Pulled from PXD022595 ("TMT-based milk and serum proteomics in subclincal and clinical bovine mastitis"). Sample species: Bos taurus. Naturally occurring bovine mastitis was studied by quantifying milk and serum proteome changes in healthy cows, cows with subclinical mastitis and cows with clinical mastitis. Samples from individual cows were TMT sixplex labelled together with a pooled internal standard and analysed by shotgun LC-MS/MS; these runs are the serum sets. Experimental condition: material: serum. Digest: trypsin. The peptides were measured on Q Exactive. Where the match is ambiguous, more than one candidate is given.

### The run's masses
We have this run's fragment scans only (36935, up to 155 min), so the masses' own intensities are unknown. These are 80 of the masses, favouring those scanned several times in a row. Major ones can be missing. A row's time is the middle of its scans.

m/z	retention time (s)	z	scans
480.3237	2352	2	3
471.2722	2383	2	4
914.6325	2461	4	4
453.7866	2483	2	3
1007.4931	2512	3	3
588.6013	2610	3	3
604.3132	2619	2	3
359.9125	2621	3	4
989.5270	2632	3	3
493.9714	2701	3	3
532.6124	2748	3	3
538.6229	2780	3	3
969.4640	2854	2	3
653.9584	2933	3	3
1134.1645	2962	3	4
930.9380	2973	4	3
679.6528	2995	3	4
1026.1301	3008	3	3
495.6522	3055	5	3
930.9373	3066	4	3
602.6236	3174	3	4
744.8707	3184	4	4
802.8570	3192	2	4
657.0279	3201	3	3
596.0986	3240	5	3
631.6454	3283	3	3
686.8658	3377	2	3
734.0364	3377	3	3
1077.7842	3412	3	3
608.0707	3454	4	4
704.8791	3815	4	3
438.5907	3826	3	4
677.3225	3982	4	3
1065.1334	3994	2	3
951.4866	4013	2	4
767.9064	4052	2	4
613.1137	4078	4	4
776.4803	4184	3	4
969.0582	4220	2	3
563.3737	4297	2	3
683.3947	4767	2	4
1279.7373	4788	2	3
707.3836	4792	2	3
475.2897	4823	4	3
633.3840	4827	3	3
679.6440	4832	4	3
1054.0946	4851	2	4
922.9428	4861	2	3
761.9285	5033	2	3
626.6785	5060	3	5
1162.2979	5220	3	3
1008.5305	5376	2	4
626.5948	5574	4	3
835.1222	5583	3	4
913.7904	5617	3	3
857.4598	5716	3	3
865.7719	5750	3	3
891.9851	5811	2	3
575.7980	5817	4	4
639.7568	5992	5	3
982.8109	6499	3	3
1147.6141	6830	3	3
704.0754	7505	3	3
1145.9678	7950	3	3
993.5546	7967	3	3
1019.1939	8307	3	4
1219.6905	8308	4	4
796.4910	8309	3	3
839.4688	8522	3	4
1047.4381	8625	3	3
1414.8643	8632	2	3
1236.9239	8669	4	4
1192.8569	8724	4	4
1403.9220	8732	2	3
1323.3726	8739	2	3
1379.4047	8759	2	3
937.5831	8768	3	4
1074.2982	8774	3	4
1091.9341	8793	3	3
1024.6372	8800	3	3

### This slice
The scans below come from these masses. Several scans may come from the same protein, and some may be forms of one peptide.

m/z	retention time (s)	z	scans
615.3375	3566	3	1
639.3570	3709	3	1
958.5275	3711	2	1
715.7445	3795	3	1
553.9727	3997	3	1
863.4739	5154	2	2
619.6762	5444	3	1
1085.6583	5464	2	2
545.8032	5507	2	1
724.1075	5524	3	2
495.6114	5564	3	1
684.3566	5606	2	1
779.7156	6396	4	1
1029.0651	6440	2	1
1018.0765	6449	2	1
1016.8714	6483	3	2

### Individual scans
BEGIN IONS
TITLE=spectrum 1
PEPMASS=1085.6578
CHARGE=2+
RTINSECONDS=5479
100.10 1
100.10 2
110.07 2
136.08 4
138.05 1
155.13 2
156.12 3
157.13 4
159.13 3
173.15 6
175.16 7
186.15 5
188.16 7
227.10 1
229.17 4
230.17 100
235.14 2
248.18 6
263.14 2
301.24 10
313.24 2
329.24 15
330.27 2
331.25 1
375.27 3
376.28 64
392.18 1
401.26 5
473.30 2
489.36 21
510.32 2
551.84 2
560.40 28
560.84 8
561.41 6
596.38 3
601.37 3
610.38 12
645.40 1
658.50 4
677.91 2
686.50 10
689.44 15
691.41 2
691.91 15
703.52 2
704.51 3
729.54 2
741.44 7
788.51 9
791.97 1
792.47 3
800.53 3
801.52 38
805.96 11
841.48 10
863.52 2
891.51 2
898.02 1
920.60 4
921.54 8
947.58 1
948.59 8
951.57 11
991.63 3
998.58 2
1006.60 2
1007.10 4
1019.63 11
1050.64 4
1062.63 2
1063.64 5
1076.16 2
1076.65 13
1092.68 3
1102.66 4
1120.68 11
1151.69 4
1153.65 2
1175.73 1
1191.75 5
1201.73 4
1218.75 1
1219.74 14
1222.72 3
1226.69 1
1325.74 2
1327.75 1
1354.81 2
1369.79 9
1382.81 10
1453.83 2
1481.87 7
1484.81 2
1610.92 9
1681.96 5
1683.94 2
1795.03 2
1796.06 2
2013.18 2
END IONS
Peak labels: 230.17 = tag ion, 376.28 = y1, 801.52 = b3, 560.40 = y3, 489.36 = y2, 691.91 = b8 2+, 329.24 = b1, 689.44 = y4, 1219.74 = b7, 1076.65 = prec-H2O 2+, 610.38 = b7 2+, 1019.63 = b5, 951.57 = y6, 805.96 = b10 2+, 1120.68 = b6, 686.50 = b2, 1382.81 = b8, 301.24 = a1, 841.48 = b11 2+, 788.51 = y5, 1610.92 = b10, 1369.79 = y10, 560.84 = b6 2+, 948.59 = b4, 921.54 = y12 2+, 1481.87 = b9, 741.44 = b9 2+, 1681.96 = b11, 1191.75 = a7, 1151.69 = y8, 1050.64 = y7, 136.08 = imm. Y, 658.50 = a2, 1102.66 = b6-H2O, 1201.73 = b7-H2O, 991.63 = a5, 1092.68 = a6, 1222.72 = y9, 601.37 = b7-H2O 2+, 1354.81 = a8, 1484.81 = y11, 263.14 = internal-VY, 1795.03 = b12, 235.14 = internal-VY-CO, 551.84 = b6-H2O 2+, 898.02 = b12 2+, 392.18 = internal-YVE
Suggested sequence: [+229.1629]-VK[+229.1629]DFATVYVEAIK[+229.1629], probability 99%
Protein: Apolipoprotein A-I (APOA1, P15497)

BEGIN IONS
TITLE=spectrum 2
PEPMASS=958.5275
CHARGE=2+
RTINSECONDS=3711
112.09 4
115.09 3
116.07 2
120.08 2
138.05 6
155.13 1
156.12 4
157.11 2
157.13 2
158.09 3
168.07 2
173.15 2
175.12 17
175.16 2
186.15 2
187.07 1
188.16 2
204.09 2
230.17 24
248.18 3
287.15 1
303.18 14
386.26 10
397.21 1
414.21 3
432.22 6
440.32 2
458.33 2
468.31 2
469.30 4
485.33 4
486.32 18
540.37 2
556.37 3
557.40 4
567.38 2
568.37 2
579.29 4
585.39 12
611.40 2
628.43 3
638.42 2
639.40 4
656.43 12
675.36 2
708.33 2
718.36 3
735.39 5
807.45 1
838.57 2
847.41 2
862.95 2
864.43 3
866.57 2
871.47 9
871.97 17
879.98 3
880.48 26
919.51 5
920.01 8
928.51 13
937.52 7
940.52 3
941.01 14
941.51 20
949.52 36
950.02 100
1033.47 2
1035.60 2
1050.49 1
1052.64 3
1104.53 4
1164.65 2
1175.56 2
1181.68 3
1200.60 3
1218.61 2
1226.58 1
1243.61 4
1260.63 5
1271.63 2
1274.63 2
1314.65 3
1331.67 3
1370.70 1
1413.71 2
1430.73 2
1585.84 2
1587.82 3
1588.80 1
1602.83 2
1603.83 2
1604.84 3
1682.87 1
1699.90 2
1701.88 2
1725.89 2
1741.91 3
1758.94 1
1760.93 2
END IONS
Peak labels: 950.02 = prec-NH3 2+, 949.52 = prec-H2O 2+, 230.17 = tag ion, 486.32 = b2, 871.97 = b14 2+ isotope, 175.12 = y1, 303.18 = y3, 656.43 = b4, 585.39 = b3, 871.47 = b14 2+, 432.22 = y4, 735.39 = y6, 1260.63 = y11, 639.40 = b4-NH3, 557.40 = a3, 112.09 = imm. R-NH3, 469.30 = b2-NH3, 1243.61 = y11-NH3, 864.43 = y7, 1331.67 = y12, 1314.65 = y12-NH3, 1181.68 = b9, 158.09 = y1-NH3, 718.36 = y6-NH3, 628.43 = a4, 1052.64 = b8, 414.21 = y4-H2O, 568.37 = b3-NH3, 468.31 = b2-H2O, 638.42 = b4-H2O, 1413.71 = y13-NH3, 567.38 = b3-H2O, 1164.65 = b9-NH3, 458.33 = a2, 1430.73 = y13, 1033.47 = y9-NH3, 120.08 = imm. F, 847.41 = y7-NH3, 1035.60 = b8-NH3, 866.57 = b6, 862.95 = b14-NH3 2+, 157.11 = y1-H2O, 838.57 = a6, 187.07 = internal-GE, 1050.49 = y9, 807.45 = b12 2+, 397.21 = internal-PLGE
Suggested sequence: QK[+229.1629]VAPLGEEFREGAR, probability 98%
Protein: Apolipoprotein A-I (APOA1, P15497)

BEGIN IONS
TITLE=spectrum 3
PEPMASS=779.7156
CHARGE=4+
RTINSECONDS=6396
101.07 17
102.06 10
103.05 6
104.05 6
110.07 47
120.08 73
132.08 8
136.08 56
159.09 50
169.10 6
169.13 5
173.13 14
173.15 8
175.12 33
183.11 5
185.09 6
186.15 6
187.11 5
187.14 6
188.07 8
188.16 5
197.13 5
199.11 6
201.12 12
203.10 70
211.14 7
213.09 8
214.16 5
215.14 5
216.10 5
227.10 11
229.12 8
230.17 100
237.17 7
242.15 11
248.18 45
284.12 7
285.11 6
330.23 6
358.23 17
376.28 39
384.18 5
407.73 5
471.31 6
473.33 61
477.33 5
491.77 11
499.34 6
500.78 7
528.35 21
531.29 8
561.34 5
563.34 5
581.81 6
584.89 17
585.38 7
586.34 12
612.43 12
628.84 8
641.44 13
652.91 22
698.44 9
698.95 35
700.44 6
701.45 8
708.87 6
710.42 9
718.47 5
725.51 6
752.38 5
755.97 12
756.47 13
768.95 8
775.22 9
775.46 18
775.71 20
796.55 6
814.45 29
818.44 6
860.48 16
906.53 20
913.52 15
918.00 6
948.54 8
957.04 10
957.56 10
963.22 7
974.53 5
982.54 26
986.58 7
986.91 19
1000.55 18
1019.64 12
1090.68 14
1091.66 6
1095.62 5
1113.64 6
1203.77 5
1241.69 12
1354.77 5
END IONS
Peak labels: 230.17 = tag ion, 159.09 = imm. W, 698.95 = b8 2+, 175.12 = y1, 652.91 = y10 2+, 528.35 = b5 2+, 906.53 = b11 2+, 775.46 = prec-NH3 4+, 584.89 = b6 2+, 358.23 = b1, 101.07 = imm. Q, 860.48 = y13 2+, 1090.68 = y8, 756.47 = b9 2+ isotope, 641.44 = b7 2+, 755.97 = b9 2+, 1019.64 = y7, 957.04 = b12 2+, 775.22 = prec-H2O 4+, 698.44 = b4, 710.42 = y11 2+, 701.45 = y4-NH3, 948.54 = b12-NH3 2+, 471.31 = b2, 330.23 = a1, 918.00 = y14 2+, 1203.77 = y9, 974.53 = y15 2+, 718.47 = y4
Suggested sequence: [+229.1629]-QLNLK[+229.1629]LLDNWDTLASTLSK[+229.1629]VR, probability 99%
Protein: Apolipoprotein A-I (APOA1, P15497)

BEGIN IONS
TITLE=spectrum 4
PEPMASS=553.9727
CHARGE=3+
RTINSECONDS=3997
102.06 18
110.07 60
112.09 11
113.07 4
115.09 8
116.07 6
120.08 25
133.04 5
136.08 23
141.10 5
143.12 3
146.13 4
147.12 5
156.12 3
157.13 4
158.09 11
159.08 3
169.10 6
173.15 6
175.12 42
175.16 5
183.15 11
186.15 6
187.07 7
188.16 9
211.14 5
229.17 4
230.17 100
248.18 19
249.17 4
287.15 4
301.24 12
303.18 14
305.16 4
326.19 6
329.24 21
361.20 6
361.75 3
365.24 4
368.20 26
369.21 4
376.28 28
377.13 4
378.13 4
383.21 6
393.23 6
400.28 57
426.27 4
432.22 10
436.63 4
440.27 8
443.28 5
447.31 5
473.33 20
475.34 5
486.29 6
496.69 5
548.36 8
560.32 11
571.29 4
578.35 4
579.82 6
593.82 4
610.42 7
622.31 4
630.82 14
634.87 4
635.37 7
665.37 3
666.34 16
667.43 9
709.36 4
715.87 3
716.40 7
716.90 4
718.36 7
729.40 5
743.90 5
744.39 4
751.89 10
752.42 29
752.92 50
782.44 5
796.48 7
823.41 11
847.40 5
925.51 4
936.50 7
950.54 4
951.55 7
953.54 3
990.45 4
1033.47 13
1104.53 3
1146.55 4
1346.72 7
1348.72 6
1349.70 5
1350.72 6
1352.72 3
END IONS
Compared with scan 2, the neutral mass is about 256.14 Da lighter. The peaks in common include scan 2's y1, y3 and y4. Shifted by that mass: scan 2's b3 to 329.24 (b1 here), b4 to 400.28 (b2 here), b6 to 610.42 (b4 here), b8 to 796.48 (b6 here), b9 to 925.51 (b7 here).
Peak labels: 230.17 = tag ion, 400.28 = b2, 175.12 = y1, 368.20 = y6 2+, 120.08 = imm. F, 329.24 = b1, 102.06 = imm. E, 666.34 = y12 2+, 630.82 = y11 2+, 303.18 = y3, 1033.47 = y9-NH3, 301.24 = a1, 158.09 = y1-NH3, 112.09 = imm. R-NH3, 432.22 = y4, 667.43 = b5, 796.48 = b6, 718.36 = y6-NH3, 610.42 = b4, 847.40 = y7-NH3, 1146.55 = y10-NH3, 571.29 = y5-NH3, 925.51 = b7, 622.31 = y11-NH3 2+
Suggested sequence: [+229.1629]-VAPLGEEFREGAR, probability 99%
Protein: Apolipoprotein A-I (APOA1, P15497)

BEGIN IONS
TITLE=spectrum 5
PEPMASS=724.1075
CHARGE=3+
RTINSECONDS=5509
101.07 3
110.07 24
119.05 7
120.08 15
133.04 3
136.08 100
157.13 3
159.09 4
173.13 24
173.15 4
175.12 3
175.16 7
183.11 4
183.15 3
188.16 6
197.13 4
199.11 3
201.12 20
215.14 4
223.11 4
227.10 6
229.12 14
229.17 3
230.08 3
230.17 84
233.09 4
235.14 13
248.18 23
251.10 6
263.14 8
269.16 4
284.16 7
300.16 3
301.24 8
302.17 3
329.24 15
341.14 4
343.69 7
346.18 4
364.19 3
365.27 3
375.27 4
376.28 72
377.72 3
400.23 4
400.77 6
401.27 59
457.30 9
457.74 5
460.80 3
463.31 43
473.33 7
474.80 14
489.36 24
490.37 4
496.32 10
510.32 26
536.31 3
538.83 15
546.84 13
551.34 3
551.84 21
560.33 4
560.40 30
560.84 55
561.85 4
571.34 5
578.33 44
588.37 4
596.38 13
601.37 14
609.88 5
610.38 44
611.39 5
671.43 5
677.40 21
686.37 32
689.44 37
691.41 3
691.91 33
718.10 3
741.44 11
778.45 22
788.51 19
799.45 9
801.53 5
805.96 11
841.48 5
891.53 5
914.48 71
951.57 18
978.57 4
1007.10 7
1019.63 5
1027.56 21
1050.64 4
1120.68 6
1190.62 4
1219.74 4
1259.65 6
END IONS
Same neutral mass as scan 1, at another charge. Recurring here: that scan's b11 2+, y1, y2, y3, y4, y5, y6 and y7.
Peak labels: 136.08 = imm. Y, 230.17 = tag ion, 376.28 = y1, 401.27 = b3 2+, 560.84 = b6 2+, 610.38 = b7 2+, 689.44 = y4, 691.91 = b8 2+, 560.40 = y3, 510.32 = b5 2+, 489.36 = y2, 173.13 = internal-TV-CO, 551.84 = b6-H2O 2+, 201.12 = internal-TV, 788.51 = y5, 951.57 = y6, 329.24 = b1, 120.08 = imm. F, 601.37 = b7-H2O 2+, 229.12 = internal-VE, 474.80 = b4 2+, 235.14 = internal-VY-CO, 741.44 = b9 2+, 805.96 = b10 2+, 301.24 = a1, 263.14 = internal-VY, 1120.68 = b6, 671.43 = y4-H2O, 801.53 = b3, 841.48 = b11 2+, 1019.63 = b5, 346.18 = internal-TVY-H2O, 1219.74 = b7, 183.11 = internal-TV-H2O, 1050.64 = y7, 364.19 = internal-TVY, 718.10 = prec-H2O 3+, 300.16 = internal-VEA
Suggested sequence: [+229.1629]-VK[+229.1629]DFATVYVEAIK[+229.1629], probability 99%
Protein: Apolipoprotein A-I (APOA1, P15497)
Likely co-fragmented peptide: [+229.1629]-VQNDIDIYSLTVDSK[+229.1629], charge 3, m/z 723.40; its peaks: 457.30 = b2, 463.31 = y2, 571.34 = b3, 578.33 = y3, 677.40 = y4, 686.37 = b4, 778.45 = y5, 799.45 = b5, 891.53 = y6, 914.48 = b6, 978.57 = y7, 1027.56 = b7, 1190.62 = b8

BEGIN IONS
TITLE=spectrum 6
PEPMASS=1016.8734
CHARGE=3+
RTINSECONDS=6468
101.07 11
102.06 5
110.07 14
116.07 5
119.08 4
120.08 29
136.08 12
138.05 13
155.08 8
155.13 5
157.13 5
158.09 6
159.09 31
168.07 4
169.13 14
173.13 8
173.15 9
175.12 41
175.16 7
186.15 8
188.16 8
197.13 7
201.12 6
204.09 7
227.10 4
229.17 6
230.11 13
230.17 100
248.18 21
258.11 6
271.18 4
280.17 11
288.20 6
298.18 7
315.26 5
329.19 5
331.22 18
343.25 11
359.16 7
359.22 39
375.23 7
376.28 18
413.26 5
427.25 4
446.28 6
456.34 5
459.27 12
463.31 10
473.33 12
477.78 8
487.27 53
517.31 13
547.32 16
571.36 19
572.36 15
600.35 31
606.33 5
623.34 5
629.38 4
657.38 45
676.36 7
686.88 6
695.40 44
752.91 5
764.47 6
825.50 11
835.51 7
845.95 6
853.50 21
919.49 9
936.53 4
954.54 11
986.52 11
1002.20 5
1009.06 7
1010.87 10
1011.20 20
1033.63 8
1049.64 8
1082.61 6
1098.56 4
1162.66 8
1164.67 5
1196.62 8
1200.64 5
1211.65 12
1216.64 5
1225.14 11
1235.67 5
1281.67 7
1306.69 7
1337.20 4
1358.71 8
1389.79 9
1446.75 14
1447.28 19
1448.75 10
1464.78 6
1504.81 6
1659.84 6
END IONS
Peak labels: 230.17 = tag ion, 487.27 = b2, 657.38 = b4, 695.40 = y10 2+, 175.12 = y1, 359.22 = b1, 600.35 = b3, 159.09 = imm. W, 120.08 = imm. F, 853.50 = b6, 1011.20 = prec-NH3 3+, 331.22 = a1, 547.32 = y5, 572.36 = a3, 169.13 = internal-PV-CO, 230.11 = internal-TQ, 517.31 = y7 2+, 459.27 = a2, 1211.65 = b9, 101.07 = imm. Q, 1225.14 = y19 2+, 954.54 = b7, 280.17 = internal-PVT-H2O, 825.50 = a6, 1010.87 = prec-H2O 3+, 919.49 = y13 2+, 1389.79 = y10, 1358.71 = b10, 1196.62 = y18 2+, 173.13 = internal-VT-CO, 1033.63 = y7, 1162.66 = y8, 155.08 = internal-GP, 676.36 = y6, 197.13 = internal-PV, 298.18 = internal-PVT, 1281.67 = y20 2+, 375.23 = y3, 158.09 = y1-NH3, 446.28 = y4, 845.95 = y12 2+, 1082.61 = b8, 1504.81 = y11, 686.88 = y10-NH3 2+, 201.12 = internal-VT, 288.20 = y2, 258.11 = internal-QE, 752.91 = y11 2+, 102.06 = imm. E, 629.38 = a4, 1098.56 = y16 2+, 271.18 = y2-NH3, 1337.20 = y21-NH3 2+, 936.53 = b7-H2O
Suggested sequence: [+229.1629]-EQLGPVTQEFWDNLEK[+229.1629]ETASLR, probability 99%
Protein: Apolipoprotein A-I (APOA1, P15497)

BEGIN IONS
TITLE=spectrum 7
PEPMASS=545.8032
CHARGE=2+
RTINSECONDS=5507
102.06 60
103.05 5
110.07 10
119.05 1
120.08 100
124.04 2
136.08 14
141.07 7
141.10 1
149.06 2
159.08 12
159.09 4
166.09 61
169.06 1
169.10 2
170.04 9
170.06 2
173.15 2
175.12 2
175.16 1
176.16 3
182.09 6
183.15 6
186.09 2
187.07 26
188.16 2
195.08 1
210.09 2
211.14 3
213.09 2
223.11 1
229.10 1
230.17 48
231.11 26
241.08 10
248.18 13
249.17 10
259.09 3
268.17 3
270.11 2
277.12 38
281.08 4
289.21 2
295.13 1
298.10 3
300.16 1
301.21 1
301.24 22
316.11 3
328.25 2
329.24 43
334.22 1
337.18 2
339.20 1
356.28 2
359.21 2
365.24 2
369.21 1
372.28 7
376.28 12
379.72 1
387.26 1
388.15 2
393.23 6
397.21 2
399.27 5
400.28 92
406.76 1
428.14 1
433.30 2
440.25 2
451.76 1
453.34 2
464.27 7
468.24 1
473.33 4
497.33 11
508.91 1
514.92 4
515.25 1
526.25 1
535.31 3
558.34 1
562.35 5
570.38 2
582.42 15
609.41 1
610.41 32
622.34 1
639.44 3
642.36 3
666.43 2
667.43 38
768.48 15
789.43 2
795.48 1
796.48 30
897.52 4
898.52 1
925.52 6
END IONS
Compared with scan 4, the neutral mass is about 569.30 Da lighter. Shared peaks include scan 4's b1, b2, b4, b5, b6 and b7.
Peak labels: 120.08 = imm. F, 400.28 = b2, 166.09 = y1, 102.06 = imm. E, 230.17 = tag ion, 329.24 = b1, 667.43 = b5, 277.12 = y2-H2O, 610.41 = b4, 796.48 = b6, 187.07 = internal-GE, 301.24 = a1, 582.42 = a4, 768.48 = a6, 159.08 = internal-GE-CO, 497.33 = b3, 241.08 = internal-EE-H2O, 372.28 = a2, 925.52 = b7, 183.15 = internal-PL-CO, 897.52 = a7, 211.14 = internal-PL, 298.10 = internal-GEE-H2O, 268.17 = internal-PLG, 639.44 = a5, 259.09 = internal-EE, 316.11 = internal-GEE, 397.21 = internal-PLGE, 169.10 = internal-AP, 295.13 = y2, 141.10 = internal-AP-CO, 169.06 = internal-GE-H2O, 339.20 = internal-APLG, 300.16 = internal-LGE, 526.25 = internal-PLGEE
Suggested sequence: [+229.1629]-VAPLGEEF, probability 99%
Protein: Apolipoprotein A-I (APOA1, P15497)

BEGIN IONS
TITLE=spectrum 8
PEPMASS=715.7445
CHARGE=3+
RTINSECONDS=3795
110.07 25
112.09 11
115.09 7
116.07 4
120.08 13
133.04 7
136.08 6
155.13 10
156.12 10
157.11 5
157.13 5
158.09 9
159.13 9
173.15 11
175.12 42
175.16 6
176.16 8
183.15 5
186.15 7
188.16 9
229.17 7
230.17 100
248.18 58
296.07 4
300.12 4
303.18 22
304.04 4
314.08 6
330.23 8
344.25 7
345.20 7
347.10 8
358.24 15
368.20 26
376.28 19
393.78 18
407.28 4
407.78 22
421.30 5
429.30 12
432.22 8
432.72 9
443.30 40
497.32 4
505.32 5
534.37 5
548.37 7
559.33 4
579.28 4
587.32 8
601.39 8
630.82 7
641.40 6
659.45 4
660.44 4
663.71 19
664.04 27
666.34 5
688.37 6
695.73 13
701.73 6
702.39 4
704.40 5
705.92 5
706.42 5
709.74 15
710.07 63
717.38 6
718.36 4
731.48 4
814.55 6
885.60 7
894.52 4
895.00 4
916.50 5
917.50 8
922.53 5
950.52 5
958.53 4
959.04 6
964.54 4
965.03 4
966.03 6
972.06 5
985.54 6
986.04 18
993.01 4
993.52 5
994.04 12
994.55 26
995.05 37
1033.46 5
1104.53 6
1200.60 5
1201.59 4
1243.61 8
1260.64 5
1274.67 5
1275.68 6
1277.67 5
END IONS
Relative to scan 2, this peptide measures about 229.17 Da heavier. Recurring here: scan 2's y1, y3, y4 and y11. Moved by the same mass: that scan's b3 to 814.55, b4 to 885.60.
Peak labels: 230.17 = tag ion, 710.07 = prec-NH3 3+, 175.12 = y1, 443.30 = b4 2+, 368.20 = y6 2+, 303.18 = y3, 407.78 = b3 2+, 358.24 = b2 2+, 709.74 = prec-H2O 3+, 120.08 = imm. F, 112.09 = imm. R-NH3, 432.72 = y7 2+, 158.09 = y1-NH3, 330.23 = a1, 1243.61 = y11-NH3, 432.22 = y4, 630.82 = y11 2+, 548.37 = b6 2+, 885.60 = b4, 641.40 = b8 2+, 814.55 = b3, 717.38 = y6-H2O, 1260.64 = y11, 706.42 = b9 2+ isotope, 705.92 = b9 2+, 157.11 = y1-H2O, 666.34 = y12 2+, 1033.46 = y9-NH3, 718.36 = y6-NH3
Suggested sequence: [+229.1629]-QK[+229.1629]VAPLGEEFREGAR, probability 99%
Protein: Apolipoprotein A-I (APOA1, P15497)

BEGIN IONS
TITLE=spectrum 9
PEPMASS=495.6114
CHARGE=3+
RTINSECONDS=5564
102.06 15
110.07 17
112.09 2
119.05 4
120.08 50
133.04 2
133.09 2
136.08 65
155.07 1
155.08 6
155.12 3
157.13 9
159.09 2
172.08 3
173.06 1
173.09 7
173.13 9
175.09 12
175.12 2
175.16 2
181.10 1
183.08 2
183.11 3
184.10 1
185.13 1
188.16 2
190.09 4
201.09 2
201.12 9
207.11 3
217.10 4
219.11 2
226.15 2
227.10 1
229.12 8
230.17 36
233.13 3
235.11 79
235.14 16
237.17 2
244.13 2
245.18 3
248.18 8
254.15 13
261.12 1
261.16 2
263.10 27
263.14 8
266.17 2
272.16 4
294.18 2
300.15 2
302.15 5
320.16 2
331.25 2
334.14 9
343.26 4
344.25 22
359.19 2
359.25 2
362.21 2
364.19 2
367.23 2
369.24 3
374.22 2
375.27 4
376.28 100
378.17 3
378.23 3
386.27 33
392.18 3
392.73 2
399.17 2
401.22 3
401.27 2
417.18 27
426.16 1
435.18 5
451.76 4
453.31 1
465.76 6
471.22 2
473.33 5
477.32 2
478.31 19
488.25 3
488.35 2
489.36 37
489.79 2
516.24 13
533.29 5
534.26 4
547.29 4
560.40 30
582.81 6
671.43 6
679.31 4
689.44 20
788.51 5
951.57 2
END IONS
Compared with scan 5, the neutral mass is about 685.49 Da lighter. Shared peaks include that scan's y1, y2, y3, y4, y5 and y6. Shifted by that mass: scan 5's b5 to 334.14 (b3 here), b6 to 435.18 (b4 here), b7 to 534.26 (b5 here).
Peak labels: 376.28 = y1, 235.11 = a2, 136.08 = imm. Y, 120.08 = imm. F, 489.36 = y2, 230.17 = tag ion, 560.40 = y3, 417.18 = b4-H2O, 263.10 = b2, 689.44 = y4, 235.14 = internal-VY-CO, 102.06 = imm. E, 254.15 = internal-ATV-H2O, 516.24 = b5-H2O, 173.13 = internal-TV-CO, 201.12 = internal-TV, 157.13 = internal-AI-CO, 334.14 = b3, 229.12 = internal-VE, 263.14 = internal-VY, 173.09 = internal-AT, 155.08 = internal-AT-H2O, 671.43 = y4-H2O, 788.51 = y5, 435.18 = b4, 302.15 = internal-FAT-H2O, 272.16 = internal-ATV, 534.26 = b5, 679.31 = b6-H2O, 183.11 = internal-TV-H2O, 245.18 = y2 2+, 392.18 = internal-YVE, 364.19 = internal-TVY, 320.16 = internal-FAT, 183.08 = internal-EA-H2O, 951.57 = y6, 359.25 = y1-NH3, 201.09 = internal-EA, 219.11 = internal-FA, 300.15 = internal-VEA, 362.21 = internal-VYV, 185.13 = internal-AI
Suggested sequence: DFATVYVEAIK[+229.1629], probability 99%
Protein: Apolipoprotein A-I (APOA1, P15497)

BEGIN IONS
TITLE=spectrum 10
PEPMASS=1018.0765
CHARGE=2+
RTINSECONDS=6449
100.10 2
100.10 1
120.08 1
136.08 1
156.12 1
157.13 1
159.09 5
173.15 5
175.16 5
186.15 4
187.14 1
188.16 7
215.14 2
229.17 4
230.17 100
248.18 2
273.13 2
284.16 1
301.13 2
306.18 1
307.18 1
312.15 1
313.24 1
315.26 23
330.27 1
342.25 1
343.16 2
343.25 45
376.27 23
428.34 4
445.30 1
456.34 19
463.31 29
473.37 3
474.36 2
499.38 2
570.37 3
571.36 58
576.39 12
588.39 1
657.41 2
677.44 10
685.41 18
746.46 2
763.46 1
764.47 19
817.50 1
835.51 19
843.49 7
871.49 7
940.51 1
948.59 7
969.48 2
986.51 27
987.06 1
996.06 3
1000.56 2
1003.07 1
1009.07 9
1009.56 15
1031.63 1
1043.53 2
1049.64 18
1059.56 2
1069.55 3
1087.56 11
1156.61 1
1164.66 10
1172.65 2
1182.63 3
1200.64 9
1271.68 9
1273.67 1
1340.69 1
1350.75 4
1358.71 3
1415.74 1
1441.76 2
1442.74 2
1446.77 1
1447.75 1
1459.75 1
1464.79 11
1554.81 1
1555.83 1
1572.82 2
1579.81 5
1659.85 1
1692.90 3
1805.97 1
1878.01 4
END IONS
Peak labels: 230.17 = tag ion, 571.36 = b3, 343.25 = b1, 463.31 = y2, 986.51 = b6, 315.26 = a1, 376.27 = y1, 456.34 = b2, 764.47 = y5, 835.51 = y6, 1049.64 = y8, 685.41 = b4, 1009.56 = prec-NH3 2+, 576.39 = y3, 1087.56 = b7, 1464.79 = y11, 1164.66 = y9, 677.44 = y4, 1271.68 = b9, 1200.64 = b8, 1009.07 = prec-H2O 2+, 871.49 = b5, 843.49 = a5, 948.59 = y7, 159.09 = imm. W, 1579.81 = y12, 1350.75 = y10, 428.34 = a2, 1069.55 = b7-H2O, 1358.71 = b10, 1182.63 = b8-H2O, 1692.90 = y13, 1441.76 = b11-H2O, 657.41 = a4, 215.14 = internal-TL, 969.48 = b6-NH3, 1059.56 = a7, 1172.65 = a8, 343.16 = internal-LDN, 746.46 = y5-H2O, 1442.74 = b11-NH3, 301.13 = internal-NW, 273.13 = internal-NW-CO, 187.14 = internal-TL-CO, 1447.75 = y11-NH3, 1555.83 = b12-NH3, 1446.77 = y11-H2O, 817.50 = y6-H2O, 1459.75 = b11, 445.30 = y2-H2O, 1031.63 = y8-H2O
Suggested sequence: [+229.1629]-LLDNWDTLASTLSK[+229.1629], probability 99%
Protein: Apolipoprotein A-I (APOA1, P15497)

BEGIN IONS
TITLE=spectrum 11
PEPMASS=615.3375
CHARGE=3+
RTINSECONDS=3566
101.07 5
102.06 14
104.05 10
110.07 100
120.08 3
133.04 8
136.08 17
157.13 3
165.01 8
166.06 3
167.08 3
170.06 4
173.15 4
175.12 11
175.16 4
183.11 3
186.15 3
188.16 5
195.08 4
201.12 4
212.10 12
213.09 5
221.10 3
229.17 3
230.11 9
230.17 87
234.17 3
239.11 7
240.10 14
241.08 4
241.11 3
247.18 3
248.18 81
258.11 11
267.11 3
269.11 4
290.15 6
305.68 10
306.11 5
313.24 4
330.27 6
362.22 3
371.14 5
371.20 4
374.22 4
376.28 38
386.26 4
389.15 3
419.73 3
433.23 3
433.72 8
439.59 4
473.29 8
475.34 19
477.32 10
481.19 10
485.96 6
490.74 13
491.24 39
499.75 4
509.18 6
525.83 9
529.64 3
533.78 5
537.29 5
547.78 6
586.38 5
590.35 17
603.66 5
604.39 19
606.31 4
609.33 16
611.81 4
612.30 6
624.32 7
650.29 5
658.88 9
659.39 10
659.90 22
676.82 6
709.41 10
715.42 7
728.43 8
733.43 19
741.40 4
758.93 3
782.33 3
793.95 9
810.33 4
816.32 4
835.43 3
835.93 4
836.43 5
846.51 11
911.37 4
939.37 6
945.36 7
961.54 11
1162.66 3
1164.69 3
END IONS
Peak labels: 110.07 = imm. H, 230.17 = tag ion, 491.24 = b6-NH3 2+, 376.28 = y1, 659.90 = y7 2+, 733.43 = y4, 604.39 = y3, 475.34 = y2, 609.33 = prec-H2O 3+, 240.10 = b2-H2O, 102.06 = imm. E, 490.74 = b6-H2O 2+, 846.51 = y5, 961.54 = y6, 258.11 = b2, 104.05 = imm. M, 230.11 = a2, 793.95 = y9 2+, 433.72 = b5-NH3 2+, 728.43 = y8 2+, 715.42 = y4-H2O, 509.18 = b4-NH3, 612.30 = b8-NH3 2+, 485.96 = y8 3+, 676.82 = b9-NH3 2+, 547.78 = b7-NH3 2+, 101.07 = a1, 586.38 = y3-H2O, 371.14 = b3-H2O, 269.11 = internal-MH, 611.81 = b8-H2O 2+, 241.08 = b2-NH3, 499.75 = b6 2+, 241.11 = internal-MH-CO, 433.23 = b5-H2O 2+, 389.15 = b3, 529.64 = y9 3+
Suggested sequence: QEMHK[+229.1629]DLEEVK[+229.1629], probability 99%
Protein: Apolipoprotein A-I (APOA1, P15497)

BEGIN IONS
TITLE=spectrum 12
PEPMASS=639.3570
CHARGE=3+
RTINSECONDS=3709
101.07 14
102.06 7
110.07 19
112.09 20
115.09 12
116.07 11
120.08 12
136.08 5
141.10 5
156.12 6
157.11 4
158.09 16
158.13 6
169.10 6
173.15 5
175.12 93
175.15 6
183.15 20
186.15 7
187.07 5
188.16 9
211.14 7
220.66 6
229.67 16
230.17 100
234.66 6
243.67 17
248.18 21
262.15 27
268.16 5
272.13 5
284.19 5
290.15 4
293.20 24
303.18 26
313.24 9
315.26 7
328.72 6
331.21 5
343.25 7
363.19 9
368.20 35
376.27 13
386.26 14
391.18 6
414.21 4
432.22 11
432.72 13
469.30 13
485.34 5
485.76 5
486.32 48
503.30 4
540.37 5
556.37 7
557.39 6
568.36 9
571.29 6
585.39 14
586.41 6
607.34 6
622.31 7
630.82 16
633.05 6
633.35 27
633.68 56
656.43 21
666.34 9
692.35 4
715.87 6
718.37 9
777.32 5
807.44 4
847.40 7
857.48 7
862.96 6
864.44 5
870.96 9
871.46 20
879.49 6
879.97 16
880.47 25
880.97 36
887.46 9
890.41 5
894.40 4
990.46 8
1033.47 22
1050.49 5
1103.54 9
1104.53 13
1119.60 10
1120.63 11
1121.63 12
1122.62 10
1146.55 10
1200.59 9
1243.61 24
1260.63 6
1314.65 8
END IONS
Same neutral mass as scan 2, in a different charge state and at about the same time. Shared peaks include that scan's b4, b12 2+, b14 2+, y1, y3, y4, y9 and y11.
Peak labels: 230.17 = tag ion, 175.12 = y1, 633.68 = prec-NH3 3+, 486.32 = b2, 368.20 = y6 2+, 633.35 = prec-H2O 3+, 303.18 = y3, 1243.61 = y11-NH3, 293.20 = b3 2+, 1033.47 = y9-NH3, 656.43 = b4, 112.09 = imm. R-NH3, 871.46 = b14 2+, 183.15 = internal-PL-CO, 243.67 = b2 2+, 158.09 = y1-NH3, 630.82 = y11 2+, 101.07 = a1, 585.39 = b3, 469.30 = b2-NH3, 432.72 = y7 2+, 120.08 = imm. F, 432.22 = y4, 1146.55 = y10-NH3, 568.36 = b3-NH3, 718.37 = y6-NH3, 666.34 = y12 2+, 1314.65 = y12-NH3, 847.40 = y7-NH3, 622.31 = y11-NH3 2+, 102.06 = imm. E, 211.14 = internal-PL, 862.96 = b14-NH3 2+, 234.66 = b2-H2O 2+, 715.87 = y13 2+, 328.72 = b4 2+, 1260.63 = y11, 557.39 = a3, 571.29 = y5-NH3, 169.10 = internal-AP, 141.10 = internal-AP-CO, 187.07 = internal-GE, 284.19 = b3-H2O 2+, 268.16 = internal-VAP, 1050.49 = y9, 807.44 = b12 2+, 157.11 = y1-H2O, 414.21 = y4-H2O
Suggested sequence: QK[+229.1629]VAPLGEEFREGAR, probability 99%
Protein: Apolipoprotein A-I (APOA1, P15497)

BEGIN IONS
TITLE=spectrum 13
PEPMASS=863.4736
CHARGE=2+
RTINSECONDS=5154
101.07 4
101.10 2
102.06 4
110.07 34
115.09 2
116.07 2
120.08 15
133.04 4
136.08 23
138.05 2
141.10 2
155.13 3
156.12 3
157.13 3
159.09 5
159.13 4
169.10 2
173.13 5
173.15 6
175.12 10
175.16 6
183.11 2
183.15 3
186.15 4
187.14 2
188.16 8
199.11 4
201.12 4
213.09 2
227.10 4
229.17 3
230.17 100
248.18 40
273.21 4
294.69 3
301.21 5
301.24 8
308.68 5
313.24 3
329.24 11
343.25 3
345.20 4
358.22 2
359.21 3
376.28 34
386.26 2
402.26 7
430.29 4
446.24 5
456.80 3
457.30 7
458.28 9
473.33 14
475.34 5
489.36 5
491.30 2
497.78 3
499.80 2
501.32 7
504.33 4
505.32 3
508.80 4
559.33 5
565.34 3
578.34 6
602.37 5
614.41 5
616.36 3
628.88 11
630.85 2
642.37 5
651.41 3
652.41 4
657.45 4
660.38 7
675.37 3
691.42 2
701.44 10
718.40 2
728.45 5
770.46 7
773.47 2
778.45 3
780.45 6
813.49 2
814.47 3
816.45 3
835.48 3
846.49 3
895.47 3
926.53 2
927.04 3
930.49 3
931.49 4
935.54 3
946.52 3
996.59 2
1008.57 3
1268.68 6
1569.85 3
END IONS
Peak labels: 230.17 = tag ion, 376.28 = y1, 136.08 = imm. Y, 120.08 = imm. F, 329.24 = b1, 458.28 = b2, 301.24 = a1, 1268.68 = y8, 780.45 = y4, 101.07 = imm. Q, 504.33 = y2, 102.06 = imm. E, 430.29 = a2, 946.52 = b6, 895.47 = y5, 1008.57 = y6, 814.47 = b5-NH3, 651.41 = y3, 718.40 = b4
Suggested sequence: [+229.1629]-VQ[+0.9840]PYLDEFQK[+229.1629], probability 99%
Protein: Apolipoprotein A-I (APOA1, P15497)

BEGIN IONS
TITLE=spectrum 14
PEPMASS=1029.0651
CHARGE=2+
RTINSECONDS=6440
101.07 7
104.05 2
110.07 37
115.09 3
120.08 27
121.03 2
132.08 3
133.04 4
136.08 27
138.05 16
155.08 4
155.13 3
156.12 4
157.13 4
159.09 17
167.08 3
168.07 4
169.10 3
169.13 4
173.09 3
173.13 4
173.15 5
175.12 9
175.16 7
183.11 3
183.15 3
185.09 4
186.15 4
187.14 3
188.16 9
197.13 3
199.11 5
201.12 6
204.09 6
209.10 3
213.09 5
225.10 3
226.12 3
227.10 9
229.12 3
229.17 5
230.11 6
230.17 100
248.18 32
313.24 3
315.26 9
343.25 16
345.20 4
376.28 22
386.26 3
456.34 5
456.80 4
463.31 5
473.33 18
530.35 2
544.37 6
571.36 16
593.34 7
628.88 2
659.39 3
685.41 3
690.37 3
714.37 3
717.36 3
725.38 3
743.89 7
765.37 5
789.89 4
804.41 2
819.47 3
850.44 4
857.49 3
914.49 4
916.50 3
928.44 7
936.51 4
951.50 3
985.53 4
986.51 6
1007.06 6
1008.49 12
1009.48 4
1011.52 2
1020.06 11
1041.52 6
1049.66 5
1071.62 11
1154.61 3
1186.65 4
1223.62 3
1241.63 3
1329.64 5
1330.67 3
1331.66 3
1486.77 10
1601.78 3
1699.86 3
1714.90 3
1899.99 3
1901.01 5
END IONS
Peak labels: nothing assigned
Suggested sequence: no reliable match

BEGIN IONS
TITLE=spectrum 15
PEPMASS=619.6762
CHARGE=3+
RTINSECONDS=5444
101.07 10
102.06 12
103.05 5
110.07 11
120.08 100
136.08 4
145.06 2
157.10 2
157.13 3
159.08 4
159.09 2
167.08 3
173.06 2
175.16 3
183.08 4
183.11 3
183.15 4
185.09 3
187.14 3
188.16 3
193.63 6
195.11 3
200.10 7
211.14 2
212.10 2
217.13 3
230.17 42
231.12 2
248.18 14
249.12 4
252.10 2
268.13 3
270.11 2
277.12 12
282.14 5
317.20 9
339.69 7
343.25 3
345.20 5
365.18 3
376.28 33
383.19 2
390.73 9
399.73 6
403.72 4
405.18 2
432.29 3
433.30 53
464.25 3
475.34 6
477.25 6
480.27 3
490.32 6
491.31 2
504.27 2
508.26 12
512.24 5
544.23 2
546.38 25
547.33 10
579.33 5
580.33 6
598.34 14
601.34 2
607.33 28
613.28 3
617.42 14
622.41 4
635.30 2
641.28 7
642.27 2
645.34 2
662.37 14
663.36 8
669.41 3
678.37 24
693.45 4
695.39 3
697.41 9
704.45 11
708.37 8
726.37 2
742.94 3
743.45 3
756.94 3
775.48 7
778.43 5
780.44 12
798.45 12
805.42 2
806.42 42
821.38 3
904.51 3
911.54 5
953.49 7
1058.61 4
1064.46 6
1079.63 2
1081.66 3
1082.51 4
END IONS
Peak labels: 120.08 = imm. F, 433.30 = y2, 230.17 = tag ion, 806.42 = b5, 376.28 = y1, 607.33 = b3, 546.38 = y3, 678.37 = b4, 617.42 = y4, 102.06 = imm. E, 277.12 = internal-FE, 508.26 = b2, 704.45 = y5, 101.07 = imm. Q, 317.20 = a1, 200.10 = internal-AQ, 953.49 = b6, 345.20 = b1, 778.43 = a5, 579.33 = a3, 249.12 = internal-FE-CO, 136.08 = imm. Y, 159.08 = internal-AS, 480.27 = a2, 405.18 = internal-QFE
Suggested sequence: [+229.1629]-DYVAQFEASALGK[+229.1629], probability 99%
Protein: Apolipoprotein A-I (APOA1, P15497)

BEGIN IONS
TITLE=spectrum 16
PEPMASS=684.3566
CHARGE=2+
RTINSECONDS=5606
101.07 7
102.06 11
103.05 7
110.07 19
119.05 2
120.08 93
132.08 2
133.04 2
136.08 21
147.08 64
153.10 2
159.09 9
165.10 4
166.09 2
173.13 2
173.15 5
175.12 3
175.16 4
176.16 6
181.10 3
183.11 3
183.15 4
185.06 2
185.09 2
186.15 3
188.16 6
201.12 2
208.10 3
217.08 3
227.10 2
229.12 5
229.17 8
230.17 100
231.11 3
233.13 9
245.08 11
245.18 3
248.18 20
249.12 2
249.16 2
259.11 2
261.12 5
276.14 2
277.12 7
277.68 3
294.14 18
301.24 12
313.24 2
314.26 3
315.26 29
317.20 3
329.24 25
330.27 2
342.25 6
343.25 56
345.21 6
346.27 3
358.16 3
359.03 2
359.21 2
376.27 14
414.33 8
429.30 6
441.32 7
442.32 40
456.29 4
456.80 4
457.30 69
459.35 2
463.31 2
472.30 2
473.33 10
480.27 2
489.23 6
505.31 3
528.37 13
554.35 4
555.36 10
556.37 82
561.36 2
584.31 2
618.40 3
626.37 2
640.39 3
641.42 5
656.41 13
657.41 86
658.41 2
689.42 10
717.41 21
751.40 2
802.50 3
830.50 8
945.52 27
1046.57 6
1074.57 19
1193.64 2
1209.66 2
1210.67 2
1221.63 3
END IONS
Peak labels: 230.17 = tag ion, 120.08 = imm. F, 457.30 = b2, 147.08 = y1, 945.52 = b6, 329.24 = b1, 136.08 = imm. Y, 717.41 = b4, 1074.57 = b7, 294.14 = y2, 301.24 = a1, 102.06 = imm. E, 689.42 = a4, 830.50 = b5, 277.12 = y2-NH3, 101.07 = imm. Q, 429.30 = a2, 1046.57 = a7, 489.23 = internal-PYLD, 554.35 = b3, 802.50 = a5, 1221.63 = b8, 358.16 = internal-LDE, 1193.64 = a8, 276.14 = y2-H2O
Suggested sequence: [+229.1629]-VQPYLDEFQ, probability 99%
Protein: Apolipoprotein A-I (APOA1, P15497)

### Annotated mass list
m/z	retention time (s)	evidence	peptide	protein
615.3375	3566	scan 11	QEMHK[+229.1629]DLEEVK[+229.1629]	APOA1
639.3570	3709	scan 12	QK[+229.1629]VAPLGEEFREGAR	APOA1
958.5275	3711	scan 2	QK[+229.1629]VAPLGEEFREGAR	APOA1
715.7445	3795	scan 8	[+229.1629]-QK[+229.1629]VAPLGEEFREGAR	APOA1
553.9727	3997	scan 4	[+229.1629]-VAPLGEEFREGAR	APOA1
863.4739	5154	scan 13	[+229.1629]-VQ[+0.9840]PYLDEFQK[+229.1629]	APOA1
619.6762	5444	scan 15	[+229.1629]-DYVAQFEASALGK[+229.1629]	APOA1
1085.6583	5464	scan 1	[+229.1629]-VK[+229.1629]DFATVYVEAIK[+229.1629]	APOA1
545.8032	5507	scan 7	[+229.1629]-VAPLGEEF	APOA1
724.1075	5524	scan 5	[+229.1629]-VK[+229.1629]DFATVYVEAIK[+229.1629]	APOA1
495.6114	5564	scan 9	DFATVYVEAIK[+229.1629]	APOA1
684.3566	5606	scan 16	[+229.1629]-VQPYLDEFQ	APOA1
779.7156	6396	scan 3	[+229.1629]-QLNLK[+229.1629]LLDNWDTLASTLSK[+229.1629]VR	APOA1
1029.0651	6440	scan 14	not assigned	-
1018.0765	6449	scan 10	[+229.1629]-LLDNWDTLASTLSK[+229.1629]	APOA1
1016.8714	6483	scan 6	[+229.1629]-EQLGPVTQEFWDNLEK[+229.1629]ETASLR	APOA1

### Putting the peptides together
- Scans 1, 2, 3, 4, 5, 6, 7, 8, 9, 10, 11, 12, 13, 15 and 16: 12 peptides of Apolipoprotein A-I (APOA1, P15497). These scans cover residues 34-46, 51-117, 120-129 and 140-154 of its 265 residues.